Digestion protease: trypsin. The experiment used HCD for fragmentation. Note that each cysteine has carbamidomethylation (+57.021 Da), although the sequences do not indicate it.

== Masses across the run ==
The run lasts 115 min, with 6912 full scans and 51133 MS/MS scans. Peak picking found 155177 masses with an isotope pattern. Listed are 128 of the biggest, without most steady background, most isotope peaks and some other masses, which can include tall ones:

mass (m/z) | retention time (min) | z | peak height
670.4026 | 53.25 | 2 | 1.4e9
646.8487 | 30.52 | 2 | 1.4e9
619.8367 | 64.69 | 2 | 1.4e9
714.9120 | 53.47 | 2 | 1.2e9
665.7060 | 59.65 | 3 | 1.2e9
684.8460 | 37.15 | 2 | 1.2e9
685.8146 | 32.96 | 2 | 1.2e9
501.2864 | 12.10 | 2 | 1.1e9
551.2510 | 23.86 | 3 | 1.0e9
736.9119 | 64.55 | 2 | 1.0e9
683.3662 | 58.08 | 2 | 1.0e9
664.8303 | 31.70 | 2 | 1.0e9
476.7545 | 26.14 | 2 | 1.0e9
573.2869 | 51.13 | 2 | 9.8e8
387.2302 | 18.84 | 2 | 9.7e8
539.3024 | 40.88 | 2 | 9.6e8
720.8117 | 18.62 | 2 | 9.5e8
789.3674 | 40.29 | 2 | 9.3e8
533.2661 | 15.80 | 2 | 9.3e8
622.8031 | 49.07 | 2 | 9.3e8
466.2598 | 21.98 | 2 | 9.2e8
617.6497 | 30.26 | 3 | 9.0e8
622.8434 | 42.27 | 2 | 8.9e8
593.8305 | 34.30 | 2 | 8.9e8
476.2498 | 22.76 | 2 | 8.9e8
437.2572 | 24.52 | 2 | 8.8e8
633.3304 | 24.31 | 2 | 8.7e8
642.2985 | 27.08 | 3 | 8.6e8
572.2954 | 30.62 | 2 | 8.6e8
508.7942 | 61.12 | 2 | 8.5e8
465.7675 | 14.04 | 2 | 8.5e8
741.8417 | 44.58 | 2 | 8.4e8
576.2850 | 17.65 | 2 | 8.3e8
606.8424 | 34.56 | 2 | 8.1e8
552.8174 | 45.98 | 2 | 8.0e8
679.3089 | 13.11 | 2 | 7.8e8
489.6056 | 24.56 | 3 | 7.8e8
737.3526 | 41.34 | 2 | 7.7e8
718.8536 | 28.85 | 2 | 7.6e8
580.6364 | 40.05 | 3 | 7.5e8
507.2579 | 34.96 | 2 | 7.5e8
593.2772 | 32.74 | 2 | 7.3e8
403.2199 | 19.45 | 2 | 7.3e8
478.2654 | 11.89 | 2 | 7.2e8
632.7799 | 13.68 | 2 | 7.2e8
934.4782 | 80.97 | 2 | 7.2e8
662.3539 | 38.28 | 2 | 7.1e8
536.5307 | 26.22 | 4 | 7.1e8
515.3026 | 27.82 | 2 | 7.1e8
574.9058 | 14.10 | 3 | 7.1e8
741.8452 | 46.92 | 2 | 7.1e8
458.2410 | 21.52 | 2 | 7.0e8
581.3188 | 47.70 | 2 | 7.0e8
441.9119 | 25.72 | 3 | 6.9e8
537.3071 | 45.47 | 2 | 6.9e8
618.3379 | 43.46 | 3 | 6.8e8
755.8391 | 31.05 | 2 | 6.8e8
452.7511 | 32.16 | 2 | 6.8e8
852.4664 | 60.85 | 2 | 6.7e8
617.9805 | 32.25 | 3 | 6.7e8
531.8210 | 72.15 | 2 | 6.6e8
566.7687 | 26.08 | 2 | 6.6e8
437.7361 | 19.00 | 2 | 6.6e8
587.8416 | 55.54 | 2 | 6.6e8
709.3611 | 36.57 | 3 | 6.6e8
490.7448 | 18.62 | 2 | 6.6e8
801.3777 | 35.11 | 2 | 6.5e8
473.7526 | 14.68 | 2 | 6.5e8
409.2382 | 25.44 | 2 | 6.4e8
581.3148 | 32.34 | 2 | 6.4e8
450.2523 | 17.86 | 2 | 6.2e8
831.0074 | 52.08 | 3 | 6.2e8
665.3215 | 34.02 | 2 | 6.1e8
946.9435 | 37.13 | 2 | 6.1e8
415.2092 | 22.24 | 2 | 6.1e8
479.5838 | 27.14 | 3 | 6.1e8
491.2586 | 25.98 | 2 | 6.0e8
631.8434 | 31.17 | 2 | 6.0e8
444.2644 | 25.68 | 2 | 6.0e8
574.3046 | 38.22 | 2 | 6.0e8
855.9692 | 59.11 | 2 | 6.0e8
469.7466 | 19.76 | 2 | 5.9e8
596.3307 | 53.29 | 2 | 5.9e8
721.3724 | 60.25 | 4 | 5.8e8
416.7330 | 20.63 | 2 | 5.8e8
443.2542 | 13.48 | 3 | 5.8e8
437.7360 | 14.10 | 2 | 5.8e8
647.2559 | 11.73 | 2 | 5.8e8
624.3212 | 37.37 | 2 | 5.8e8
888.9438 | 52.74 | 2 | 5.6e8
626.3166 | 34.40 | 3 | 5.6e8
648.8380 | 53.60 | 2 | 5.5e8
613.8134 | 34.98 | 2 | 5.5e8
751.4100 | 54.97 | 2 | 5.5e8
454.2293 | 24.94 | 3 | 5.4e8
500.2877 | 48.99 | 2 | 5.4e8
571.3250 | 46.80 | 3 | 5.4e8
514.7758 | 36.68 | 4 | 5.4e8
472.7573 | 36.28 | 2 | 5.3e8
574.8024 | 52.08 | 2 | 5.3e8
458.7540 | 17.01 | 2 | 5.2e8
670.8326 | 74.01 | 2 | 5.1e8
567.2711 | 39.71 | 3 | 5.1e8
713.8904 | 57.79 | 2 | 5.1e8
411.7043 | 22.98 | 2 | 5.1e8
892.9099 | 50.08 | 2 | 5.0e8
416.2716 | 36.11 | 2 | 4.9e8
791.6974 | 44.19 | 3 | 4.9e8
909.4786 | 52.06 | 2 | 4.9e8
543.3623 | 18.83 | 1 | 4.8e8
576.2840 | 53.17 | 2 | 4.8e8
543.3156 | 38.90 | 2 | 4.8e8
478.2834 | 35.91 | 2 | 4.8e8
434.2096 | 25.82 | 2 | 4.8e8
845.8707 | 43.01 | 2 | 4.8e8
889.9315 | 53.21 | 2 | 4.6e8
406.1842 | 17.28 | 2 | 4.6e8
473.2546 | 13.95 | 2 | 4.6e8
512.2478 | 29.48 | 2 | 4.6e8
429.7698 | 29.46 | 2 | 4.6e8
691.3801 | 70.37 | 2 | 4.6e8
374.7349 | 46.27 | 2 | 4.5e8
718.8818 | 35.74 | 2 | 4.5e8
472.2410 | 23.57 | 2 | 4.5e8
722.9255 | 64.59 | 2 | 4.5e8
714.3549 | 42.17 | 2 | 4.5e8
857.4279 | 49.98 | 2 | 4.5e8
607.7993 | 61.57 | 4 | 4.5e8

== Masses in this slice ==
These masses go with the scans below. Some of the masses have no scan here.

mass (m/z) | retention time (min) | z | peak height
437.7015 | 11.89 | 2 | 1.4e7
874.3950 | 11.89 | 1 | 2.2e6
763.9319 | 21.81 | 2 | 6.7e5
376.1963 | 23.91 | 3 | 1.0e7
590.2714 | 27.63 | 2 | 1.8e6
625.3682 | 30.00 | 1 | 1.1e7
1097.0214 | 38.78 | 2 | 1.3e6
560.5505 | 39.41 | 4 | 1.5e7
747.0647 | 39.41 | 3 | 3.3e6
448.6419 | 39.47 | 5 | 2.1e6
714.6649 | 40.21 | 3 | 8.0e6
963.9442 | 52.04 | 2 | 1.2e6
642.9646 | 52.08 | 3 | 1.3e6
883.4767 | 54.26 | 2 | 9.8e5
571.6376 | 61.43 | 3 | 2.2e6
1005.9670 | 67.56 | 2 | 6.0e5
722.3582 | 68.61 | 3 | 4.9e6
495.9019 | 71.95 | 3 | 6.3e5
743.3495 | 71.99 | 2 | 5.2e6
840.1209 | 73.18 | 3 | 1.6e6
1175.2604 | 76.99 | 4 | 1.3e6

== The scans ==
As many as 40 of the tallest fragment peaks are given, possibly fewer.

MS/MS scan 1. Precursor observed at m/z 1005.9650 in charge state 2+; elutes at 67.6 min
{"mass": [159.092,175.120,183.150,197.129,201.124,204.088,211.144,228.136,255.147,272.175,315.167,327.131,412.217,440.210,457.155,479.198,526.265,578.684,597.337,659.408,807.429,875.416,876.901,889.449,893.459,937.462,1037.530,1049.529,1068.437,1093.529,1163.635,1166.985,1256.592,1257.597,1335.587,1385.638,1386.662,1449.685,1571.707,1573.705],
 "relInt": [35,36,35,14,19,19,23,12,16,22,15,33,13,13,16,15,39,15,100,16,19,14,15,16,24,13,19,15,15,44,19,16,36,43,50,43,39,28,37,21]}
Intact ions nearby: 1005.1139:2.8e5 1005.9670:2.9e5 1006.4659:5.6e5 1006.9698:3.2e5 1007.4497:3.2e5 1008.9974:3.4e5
Top hit: NDPIWEYGFYEPPVER (99%)
Explained peaks: y1+ at 175.120, y5+ at 597.337, y7+ at 889.449, y9+ at 1093.529, y10+ at 1256.592, y11+ at 1385.638, y12+ at 1571.707, b3+ at 327.131, b4+ at 440.210, a4+ at 412.217, internal PIWE at 526.265, imm W at 159.092, y10+ isotope at 1257.597

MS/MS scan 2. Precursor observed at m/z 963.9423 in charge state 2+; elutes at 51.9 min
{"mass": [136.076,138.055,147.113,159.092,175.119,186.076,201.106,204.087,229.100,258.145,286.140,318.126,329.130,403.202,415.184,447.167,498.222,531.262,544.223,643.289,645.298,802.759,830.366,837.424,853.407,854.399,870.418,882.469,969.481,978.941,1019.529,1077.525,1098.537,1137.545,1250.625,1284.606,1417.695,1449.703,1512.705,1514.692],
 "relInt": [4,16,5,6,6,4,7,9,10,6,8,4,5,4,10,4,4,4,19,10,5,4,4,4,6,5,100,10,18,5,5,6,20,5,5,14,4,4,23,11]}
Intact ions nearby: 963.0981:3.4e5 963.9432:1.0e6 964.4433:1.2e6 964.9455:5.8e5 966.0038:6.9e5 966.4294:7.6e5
Top hit: DGIEPMWEVPQNQNGGR (99%)
Explained peaks: y1+ at 175.119, y4+ at 403.202, y5+ at 531.262, y6+ at 645.298, y8+ at 870.418, y9+ at 969.481, y10+ at 1098.537, y11+ at 1284.606, y13+ at 1512.705, b3+ at 286.140, b4+ at 415.184, a3+ at 258.145, internal PM-CO at 201.106, internal PM at 229.100, internal MW at 318.126, internal MWE at 447.167, internal EPMW at 544.223, internal PMWEV at 643.289, imm W at 159.092

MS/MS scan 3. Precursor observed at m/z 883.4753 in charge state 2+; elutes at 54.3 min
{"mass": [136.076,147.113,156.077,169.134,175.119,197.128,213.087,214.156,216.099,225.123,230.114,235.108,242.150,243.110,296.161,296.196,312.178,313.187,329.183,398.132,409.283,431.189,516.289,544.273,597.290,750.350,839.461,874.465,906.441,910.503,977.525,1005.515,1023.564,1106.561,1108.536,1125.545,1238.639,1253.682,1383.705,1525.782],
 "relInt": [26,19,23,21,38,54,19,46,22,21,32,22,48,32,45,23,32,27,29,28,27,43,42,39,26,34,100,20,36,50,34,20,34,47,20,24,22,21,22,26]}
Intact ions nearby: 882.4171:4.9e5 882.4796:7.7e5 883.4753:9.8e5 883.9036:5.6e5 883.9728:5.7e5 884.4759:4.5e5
Top hit: QLAAETELAPVVLSTSH (99%)
Explained peaks: y1+ at 156.077, y2+ at 243.110, y4+ at 431.189, y5+ at 544.273, y8+ at 839.461, y9+ at 910.503, y12+ at 1253.682, b2+ at 242.150, b3+ at 313.187, b2-NH3+ at 225.123, b3-NH3+ at 296.161, b6-NH3+ at 597.290, b11-NH3+ at 1106.561, a2+ at 214.156, parent-H2O++ at 874.465, internal PV-CO at 169.134, internal PV at 197.128, internal PVV at 296.196, internal PVVL at 409.283

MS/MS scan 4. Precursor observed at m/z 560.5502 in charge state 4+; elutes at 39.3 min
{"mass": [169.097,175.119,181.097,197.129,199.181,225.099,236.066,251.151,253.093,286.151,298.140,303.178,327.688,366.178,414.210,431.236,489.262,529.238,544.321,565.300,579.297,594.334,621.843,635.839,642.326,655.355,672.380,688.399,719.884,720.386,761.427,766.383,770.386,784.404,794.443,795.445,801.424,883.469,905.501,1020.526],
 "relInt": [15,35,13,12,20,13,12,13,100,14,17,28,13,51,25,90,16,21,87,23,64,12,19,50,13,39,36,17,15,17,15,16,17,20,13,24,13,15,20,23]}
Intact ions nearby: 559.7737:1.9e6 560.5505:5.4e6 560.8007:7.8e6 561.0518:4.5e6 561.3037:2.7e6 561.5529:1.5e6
Top hit: DHIYLQLHHLPAEQLQQR (99%)
Explained peaks: y1+ at 175.119, y2+ at 303.178, y3+ at 431.236, y4+ at 544.321, y5+ at 672.380, y6+ at 801.424, b2+ at 253.093, b3+ at 366.178, b4+ at 529.238, b5+ at 642.326, b6+ at 770.386, b7+ at 883.469, b8+ at 1020.526, b9++ at 579.297, b10++ at 635.839, b12++ at 719.884, b13++ at 784.404, y2-NH3+ at 286.151, y3-NH3+ at 414.210, y5-NH3+ at 655.355, a2+ at 225.099, internal PA at 169.097, internal HI at 251.151, internal PAE at 298.140, b12++ isotope at 720.386

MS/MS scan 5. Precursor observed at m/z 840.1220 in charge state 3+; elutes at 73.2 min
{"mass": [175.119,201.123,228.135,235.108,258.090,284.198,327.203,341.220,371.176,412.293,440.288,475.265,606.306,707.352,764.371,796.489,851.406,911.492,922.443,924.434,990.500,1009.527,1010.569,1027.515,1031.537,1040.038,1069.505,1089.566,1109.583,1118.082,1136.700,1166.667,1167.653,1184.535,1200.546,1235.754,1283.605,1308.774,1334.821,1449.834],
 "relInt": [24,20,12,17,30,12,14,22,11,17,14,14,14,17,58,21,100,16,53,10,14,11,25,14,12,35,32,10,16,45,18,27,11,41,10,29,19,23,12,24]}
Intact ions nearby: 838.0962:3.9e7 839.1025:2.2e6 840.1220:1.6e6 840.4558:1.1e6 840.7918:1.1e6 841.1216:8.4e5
Top hit: GLIGVVTRPVSGVVDFASGTMNSVR (99%)
Explained peaks: y1+ at 175.119, y4+ at 475.265, y5+ at 606.306, y6+ at 707.352, y7+ at 764.371, y8+ at 851.406, y9+ at 922.443, y10+ at 1069.505, y11+ at 1184.535, y12+ at 1283.605, y19++ at 990.500, y20++ at 1040.038, y21++ at 1089.566, y22++ at 1118.082, b3+ at 284.198, b4+ at 341.220, b5+ at 440.288, b12+ at 1136.700, b13+ at 1235.754, b14+ at 1334.821, b15+ at 1449.834, y20-NH3++ at 1031.537, y22-NH3++ at 1109.583, a5+ at 412.293, internal VT at 201.123

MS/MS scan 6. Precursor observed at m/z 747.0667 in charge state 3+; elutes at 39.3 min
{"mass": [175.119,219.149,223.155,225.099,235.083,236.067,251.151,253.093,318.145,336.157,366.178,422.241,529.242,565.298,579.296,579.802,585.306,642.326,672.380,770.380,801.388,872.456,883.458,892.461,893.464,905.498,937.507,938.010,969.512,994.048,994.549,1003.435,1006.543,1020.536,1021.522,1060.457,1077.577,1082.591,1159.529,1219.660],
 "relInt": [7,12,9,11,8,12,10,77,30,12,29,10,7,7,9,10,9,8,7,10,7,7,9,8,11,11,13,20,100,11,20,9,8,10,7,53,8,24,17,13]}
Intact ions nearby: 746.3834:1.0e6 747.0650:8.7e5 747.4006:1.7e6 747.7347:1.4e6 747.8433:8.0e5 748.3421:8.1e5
The same neutral mass as scan 4, in a different charge state and at about the same time. Shared peaks include that scan's b4+, b5+, b6+, b7+, b8+, b9++, y1+ and y5+.
Top hit: DHIYLQLHHLPAEQLQQR (99%)
Explained peaks: y1+ at 175.119, y5+ at 672.380, y7+ at 872.456, y8+ at 969.512, y9+ at 1082.591, y10+ at 1219.660, y15++ at 937.507, y16++ at 994.048, b2+ at 253.093, b3+ at 366.178, b4+ at 529.242, b5+ at 642.326, b6+ at 770.380, b7+ at 883.458, b8+ at 1020.536, b9++ at 579.296, b2-H2O+ at 235.083, a2+ at 225.099, internal HI-CO at 223.155, internal HI at 251.151, b9++ isotope at 579.802, y15++ isotope at 938.010, y16++ isotope at 994.549

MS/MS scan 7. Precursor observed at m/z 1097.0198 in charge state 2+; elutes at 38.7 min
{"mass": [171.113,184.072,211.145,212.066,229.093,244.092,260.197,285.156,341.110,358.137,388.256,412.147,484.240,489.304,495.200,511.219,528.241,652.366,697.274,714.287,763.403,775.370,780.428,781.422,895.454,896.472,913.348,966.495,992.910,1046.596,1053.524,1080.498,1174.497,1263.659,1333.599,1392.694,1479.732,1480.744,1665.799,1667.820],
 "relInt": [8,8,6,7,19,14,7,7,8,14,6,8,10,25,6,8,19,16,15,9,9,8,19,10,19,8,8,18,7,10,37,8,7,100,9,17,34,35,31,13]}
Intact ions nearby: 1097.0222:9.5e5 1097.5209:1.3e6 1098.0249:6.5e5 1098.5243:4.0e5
Top hit: AVNNEGESEPLSADQYTQIK (99%)
Explained peaks: y2+ at 260.197, y3+ at 388.256, y4+ at 489.304, y5+ at 652.366, y6+ at 780.428, y7+ at 895.454, y8+ at 966.495, y9+ at 1053.524, y11+ at 1263.659, y12+ at 1392.694, y13+ at 1479.732, y15+ at 1665.799, b2+ at 171.113, b3+ at 285.156, b5+ at 528.241, y6-NH3+ at 763.403, b5-NH3+ at 511.219, b7-NH3+ at 697.274, b9-NH3+ at 913.348, internal PL at 211.145, internal NN at 229.093, internal NE at 244.092, internal NNE at 358.137, internal PLSAD at 484.240, y13+ isotope at 1480.744

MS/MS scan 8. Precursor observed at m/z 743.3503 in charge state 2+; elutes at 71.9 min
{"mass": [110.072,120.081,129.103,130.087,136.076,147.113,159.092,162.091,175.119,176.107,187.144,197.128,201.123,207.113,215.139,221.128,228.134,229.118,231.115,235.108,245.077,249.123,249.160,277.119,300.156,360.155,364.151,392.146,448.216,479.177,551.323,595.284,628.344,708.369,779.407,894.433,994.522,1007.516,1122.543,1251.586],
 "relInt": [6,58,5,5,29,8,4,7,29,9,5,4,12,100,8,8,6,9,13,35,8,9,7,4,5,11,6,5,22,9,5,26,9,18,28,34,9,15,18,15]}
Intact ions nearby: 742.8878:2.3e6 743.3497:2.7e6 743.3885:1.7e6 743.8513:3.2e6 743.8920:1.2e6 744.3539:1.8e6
Top hit: SFEDLDALFGTDR (99%)
Explained peaks: y1+ at 175.119, y4+ at 448.216, y5+ at 595.284, y6+ at 708.369, y7+ at 779.407, y8+ at 894.433, y9+ at 1007.516, y10+ at 1122.543, y11+ at 1251.586, b2+ at 235.108, b3+ at 364.151, b4+ at 479.177, a2+ at 207.113, internal DL-CO at 201.123, internal DL at 229.118, internal ED at 245.077, internal FE-CO at 249.123, internal FE at 277.119, internal LDA at 300.156, internal FED at 392.146, imm F at 120.081

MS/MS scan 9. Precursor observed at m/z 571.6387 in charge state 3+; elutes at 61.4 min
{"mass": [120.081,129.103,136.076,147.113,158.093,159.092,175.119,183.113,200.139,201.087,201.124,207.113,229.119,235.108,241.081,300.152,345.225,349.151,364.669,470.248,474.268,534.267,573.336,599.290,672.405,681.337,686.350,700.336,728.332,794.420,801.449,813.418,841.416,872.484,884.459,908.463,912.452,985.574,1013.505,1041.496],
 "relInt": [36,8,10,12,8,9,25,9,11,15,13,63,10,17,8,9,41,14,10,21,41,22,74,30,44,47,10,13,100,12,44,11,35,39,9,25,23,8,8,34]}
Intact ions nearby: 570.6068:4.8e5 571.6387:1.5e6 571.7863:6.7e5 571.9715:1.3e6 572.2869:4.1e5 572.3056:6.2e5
Top hit: no reliable match
A peptide near this m/z would explain some peaks: SFNIFGSGWK (2+, m/z 571.79): y1+ at 147.113, b2+ at 235.108, b3+ at 349.151, y5+ at 534.267, y6+ at 681.337, y7+ at 794.420, y8+ at 908.463

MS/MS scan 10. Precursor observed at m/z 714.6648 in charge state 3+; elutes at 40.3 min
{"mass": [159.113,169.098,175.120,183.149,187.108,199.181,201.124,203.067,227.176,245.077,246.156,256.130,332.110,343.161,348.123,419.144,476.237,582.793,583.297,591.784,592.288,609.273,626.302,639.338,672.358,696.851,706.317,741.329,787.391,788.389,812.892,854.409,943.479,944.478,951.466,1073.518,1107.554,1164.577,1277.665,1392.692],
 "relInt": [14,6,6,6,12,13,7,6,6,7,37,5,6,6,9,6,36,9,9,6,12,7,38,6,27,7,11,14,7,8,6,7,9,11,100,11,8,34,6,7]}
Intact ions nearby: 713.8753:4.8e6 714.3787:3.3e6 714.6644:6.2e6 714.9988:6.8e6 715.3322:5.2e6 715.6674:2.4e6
Top hit: VSSDETMDIGGVPLDHQDAR (99%)
Explained peaks: y1+ at 175.120, y2+ at 246.156, y5+ at 626.302, y6+ at 741.329, y7+ at 854.409, y8+ at 951.466, y8++ at 476.237, y10+ at 1107.554, y11+ at 1164.577, y11++ at 582.793, y12+ at 1277.665, y12++ at 639.338, y13+ at 1392.692, y13++ at 696.851, y15++ at 812.892, b2+ at 187.108, y5-NH3+ at 609.273, b2-H2O+ at 169.098, b3-H2O+ at 256.130, a2+ at 159.113, internal SD at 203.067, internal DE at 245.077, internal SDE at 332.110, internal DIGG at 343.161, internal TMD at 348.123, internal SSDE at 419.144, internal PLDHQD at 706.317, y11++ isotope at 583.297

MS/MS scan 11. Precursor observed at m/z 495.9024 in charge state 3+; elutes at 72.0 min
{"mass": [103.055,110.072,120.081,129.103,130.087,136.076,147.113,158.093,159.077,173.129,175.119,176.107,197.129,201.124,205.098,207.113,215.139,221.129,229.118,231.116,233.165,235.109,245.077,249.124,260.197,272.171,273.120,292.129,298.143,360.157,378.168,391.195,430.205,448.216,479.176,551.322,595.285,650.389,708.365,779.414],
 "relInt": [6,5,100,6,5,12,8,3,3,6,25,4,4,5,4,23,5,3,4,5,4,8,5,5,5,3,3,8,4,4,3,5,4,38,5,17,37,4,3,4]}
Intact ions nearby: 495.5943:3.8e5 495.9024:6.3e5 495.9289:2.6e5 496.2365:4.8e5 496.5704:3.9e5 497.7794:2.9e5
Same neutral mass as scan 8, at another charge and at about the same time. Shared peaks include scan 8's b2+, b4+, y1+, y4+, y5+, y6+ and y7+.
Top hit: SFEDLDALFGTDR (99%)
Explained peaks: y1+ at 175.119, y3+ at 391.195, y4+ at 448.216, y5+ at 595.285, y5++ at 298.143, y6+ at 708.365, y7+ at 779.414, b2+ at 235.109, b4+ at 479.176, y1-NH3+ at 158.093, y2-NH3+ at 273.120, y4-H2O+ at 430.205, a2+ at 207.113, internal GT at 159.077, internal DL-CO at 201.124, internal FG at 205.098, internal DL at 229.118, internal ED at 245.077, imm F at 120.081

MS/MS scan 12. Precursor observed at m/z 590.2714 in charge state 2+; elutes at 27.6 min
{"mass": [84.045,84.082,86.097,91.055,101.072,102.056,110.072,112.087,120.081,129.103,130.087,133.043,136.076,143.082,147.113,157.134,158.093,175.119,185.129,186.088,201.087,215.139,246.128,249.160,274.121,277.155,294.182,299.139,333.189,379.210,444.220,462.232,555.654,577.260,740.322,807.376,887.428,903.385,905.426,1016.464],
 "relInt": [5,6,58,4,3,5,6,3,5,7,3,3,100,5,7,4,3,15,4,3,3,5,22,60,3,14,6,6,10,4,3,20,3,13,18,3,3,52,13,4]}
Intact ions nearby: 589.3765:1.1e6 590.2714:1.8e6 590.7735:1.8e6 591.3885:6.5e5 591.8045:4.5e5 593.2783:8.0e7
Top hit: YIYYDEGTR (99%)
Explained peaks: y1+ at 175.119, y3+ at 333.189, y4+ at 462.232, y5+ at 577.260, y6+ at 740.322, y7+ at 903.385, y8+ at 1016.464, b2+ at 277.155, y1-NH3+ at 158.093, y4-H2O+ at 444.220, a2+ at 249.160, imm E-H2O at 84.045, imm L/I at 86.097, imm E at 102.056, imm R-NH3 at 112.087, imm Y at 136.076

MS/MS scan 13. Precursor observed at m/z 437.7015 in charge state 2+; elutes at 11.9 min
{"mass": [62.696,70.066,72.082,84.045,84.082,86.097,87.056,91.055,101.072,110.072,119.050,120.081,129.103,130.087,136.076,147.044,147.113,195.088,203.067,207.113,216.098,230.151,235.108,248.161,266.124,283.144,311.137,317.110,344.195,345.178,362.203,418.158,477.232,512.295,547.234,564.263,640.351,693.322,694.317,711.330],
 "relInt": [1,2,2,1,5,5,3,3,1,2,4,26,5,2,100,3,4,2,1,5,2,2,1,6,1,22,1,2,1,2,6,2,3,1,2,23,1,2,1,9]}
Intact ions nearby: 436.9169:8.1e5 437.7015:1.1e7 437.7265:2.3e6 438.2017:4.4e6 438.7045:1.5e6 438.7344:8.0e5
Top hit: YFSDNTK (99%)
Explained peaks: y1+ at 147.113, y2+ at 248.161, y3+ at 362.203, y4+ at 477.232, y5+ at 564.263, y6+ at 711.330, b2+ at 311.137, y1-H2O+ at 129.103, y1-NH3+ at 130.087, y2-H2O+ at 230.151, y3-H2O+ at 344.195, y3-NH3+ at 345.178, y5-NH3+ at 547.234, y6-H2O+ at 693.322, a2+ at 283.144, internal SD at 203.067, internal FS-CO at 207.113, internal NT at 216.098, internal FS at 235.108, internal SDN at 317.110, internal SDNT at 418.158, imm K-NH3 at 84.082, imm N at 87.056, imm F at 120.081, imm Y at 136.076

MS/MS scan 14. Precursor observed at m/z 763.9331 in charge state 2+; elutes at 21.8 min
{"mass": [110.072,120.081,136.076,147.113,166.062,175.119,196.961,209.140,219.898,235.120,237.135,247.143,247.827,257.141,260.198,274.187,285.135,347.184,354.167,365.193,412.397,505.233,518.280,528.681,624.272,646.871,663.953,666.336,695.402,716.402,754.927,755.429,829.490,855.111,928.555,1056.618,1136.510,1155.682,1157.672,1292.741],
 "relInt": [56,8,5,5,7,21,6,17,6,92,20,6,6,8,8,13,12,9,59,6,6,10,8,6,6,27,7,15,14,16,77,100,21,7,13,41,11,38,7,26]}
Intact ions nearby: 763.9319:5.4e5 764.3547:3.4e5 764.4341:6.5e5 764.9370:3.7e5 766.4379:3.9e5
Top hit: HPHVQVIAGNVVTR (99%)
Explained peaks: y1+ at 175.119, y7+ at 716.402, y8+ at 829.490, y9+ at 928.555, y10+ at 1056.618, y11+ at 1155.682, y12+ at 1292.741, y12++ at 646.871, y13++ at 695.402, b2+ at 235.120, b3-H2O+ at 354.167, b10-H2O++ at 518.280, parent-H2O++ at 754.927, internal HV-CO at 209.140, internal HV at 237.135, internal HVQ at 365.193, imm H at 110.072, parent-H2O++ isotope at 755.429

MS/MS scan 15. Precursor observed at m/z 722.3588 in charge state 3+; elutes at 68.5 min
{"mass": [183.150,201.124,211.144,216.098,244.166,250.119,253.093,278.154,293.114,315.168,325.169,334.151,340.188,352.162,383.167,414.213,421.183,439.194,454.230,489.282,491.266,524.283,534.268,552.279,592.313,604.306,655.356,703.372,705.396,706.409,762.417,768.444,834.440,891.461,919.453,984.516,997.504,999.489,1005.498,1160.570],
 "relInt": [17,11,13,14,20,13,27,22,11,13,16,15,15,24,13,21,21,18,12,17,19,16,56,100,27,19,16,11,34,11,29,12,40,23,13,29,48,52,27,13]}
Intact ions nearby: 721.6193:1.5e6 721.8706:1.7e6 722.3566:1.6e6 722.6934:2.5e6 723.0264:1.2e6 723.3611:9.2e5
Top hit: HDVSLPLENYYELTNVMK (99%)
Explained peaks: y2+ at 278.154, y4+ at 491.266, y5+ at 592.313, y6+ at 705.396, y7+ at 834.440, y8+ at 997.504, y9+ at 1160.570, b2+ at 253.093, b3+ at 352.162, b4+ at 439.194, b5+ at 552.279, b6++ at 325.169, b7+ at 762.417, b8+ at 891.461, b9+ at 1005.498, b3-H2O+ at 334.151, b4-H2O+ at 421.183, b5-H2O+ at 534.268, a5+ at 524.283, internal LP-CO at 183.150, internal SL at 201.124, internal LP at 211.144, internal TN at 216.098, internal YE at 293.114, internal TNV at 315.168, internal PLE at 340.188, internal PLEN at 454.230
Probably mixed in: YIHLQLTDIQYSASHIPQSEQWPK (4+, m/z 721.37): y2+ at 244.166, b3+ at 414.213, b5+ at 655.356, b6+ at 768.444, b8+ at 984.516, y8+ at 999.489

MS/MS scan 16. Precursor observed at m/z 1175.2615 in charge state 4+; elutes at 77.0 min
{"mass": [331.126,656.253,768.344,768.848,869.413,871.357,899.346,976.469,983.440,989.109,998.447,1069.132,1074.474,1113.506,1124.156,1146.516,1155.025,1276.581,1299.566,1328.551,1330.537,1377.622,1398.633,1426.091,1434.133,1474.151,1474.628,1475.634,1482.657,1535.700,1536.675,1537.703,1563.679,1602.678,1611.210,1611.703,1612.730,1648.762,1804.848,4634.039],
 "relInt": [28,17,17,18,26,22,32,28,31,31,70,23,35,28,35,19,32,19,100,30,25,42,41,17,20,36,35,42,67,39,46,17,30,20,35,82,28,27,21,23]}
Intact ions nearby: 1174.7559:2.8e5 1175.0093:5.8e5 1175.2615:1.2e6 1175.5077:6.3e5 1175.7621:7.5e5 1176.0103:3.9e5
Top hit: FGCQYGWVSQDFPCPNSDNQNNEFGVLHVGEDEFGNTFQR isolated at M+2 (85%) or something else (15%)
Explained peaks: y7+ at 869.413, y9+ at 1113.506, y11+ at 1299.566, y12+ at 1398.633, y13+ at 1535.700, y13++ at 768.344, y14+ at 1648.762, y16+ at 1804.848, y17++ at 976.469, y20++ at 1155.025, y25++ at 1434.133, y26++ at 1482.657, y28++ at 1611.210, y28+++ at 1074.474, b5+ at 656.253, b7+ at 899.346, b11+ at 1328.551, b12+ at 1475.634, y20-NH3++ at 1146.516, y26-NH3++ at 1474.151, y28-NH3++ at 1602.678, a7+ at 871.357, internal SQD at 331.126, y13++ isotope at 768.848, y28++ isotope at 1611.703

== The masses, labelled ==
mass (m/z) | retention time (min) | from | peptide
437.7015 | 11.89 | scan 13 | YFSDNTK
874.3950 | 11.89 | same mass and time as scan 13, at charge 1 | YFSDNTK
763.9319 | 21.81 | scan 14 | HPHVQVIAGNVVTR
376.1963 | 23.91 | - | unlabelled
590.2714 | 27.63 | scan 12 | YIYYDEGTR
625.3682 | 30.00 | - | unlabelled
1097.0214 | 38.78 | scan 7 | AVNNEGESEPLSADQYTQIK
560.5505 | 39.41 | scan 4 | DHIYLQLHHLPAEQLQQR
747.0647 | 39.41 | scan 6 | DHIYLQLHHLPAEQLQQR
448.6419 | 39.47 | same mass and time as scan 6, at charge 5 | DHIYLQLHHLPAEQLQQR
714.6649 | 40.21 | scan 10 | VSSDETMDIGGVPLDHQDAR
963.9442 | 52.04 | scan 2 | DGIEPMWEVPQNQNGGR
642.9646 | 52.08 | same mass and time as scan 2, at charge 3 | DGIEPMWEVPQNQNGGR
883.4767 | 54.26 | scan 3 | QLAAETELAPVVLSTSH
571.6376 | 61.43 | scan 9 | unlabelled
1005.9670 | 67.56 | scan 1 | NDPIWEYGFYEPPVER
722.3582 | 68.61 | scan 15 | HDVSLPLENYYELTNVMK
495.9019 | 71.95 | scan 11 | SFEDLDALFGTDR
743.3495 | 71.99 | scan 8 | SFEDLDALFGTDR
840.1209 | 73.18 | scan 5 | GLIGVVTRPVSGVVDFASGTMNSVR
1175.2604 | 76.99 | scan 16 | FGCQYGWVSQDFPCPNSDNQNNEFGVLHVGEDEFGNTFQR isolated at M+2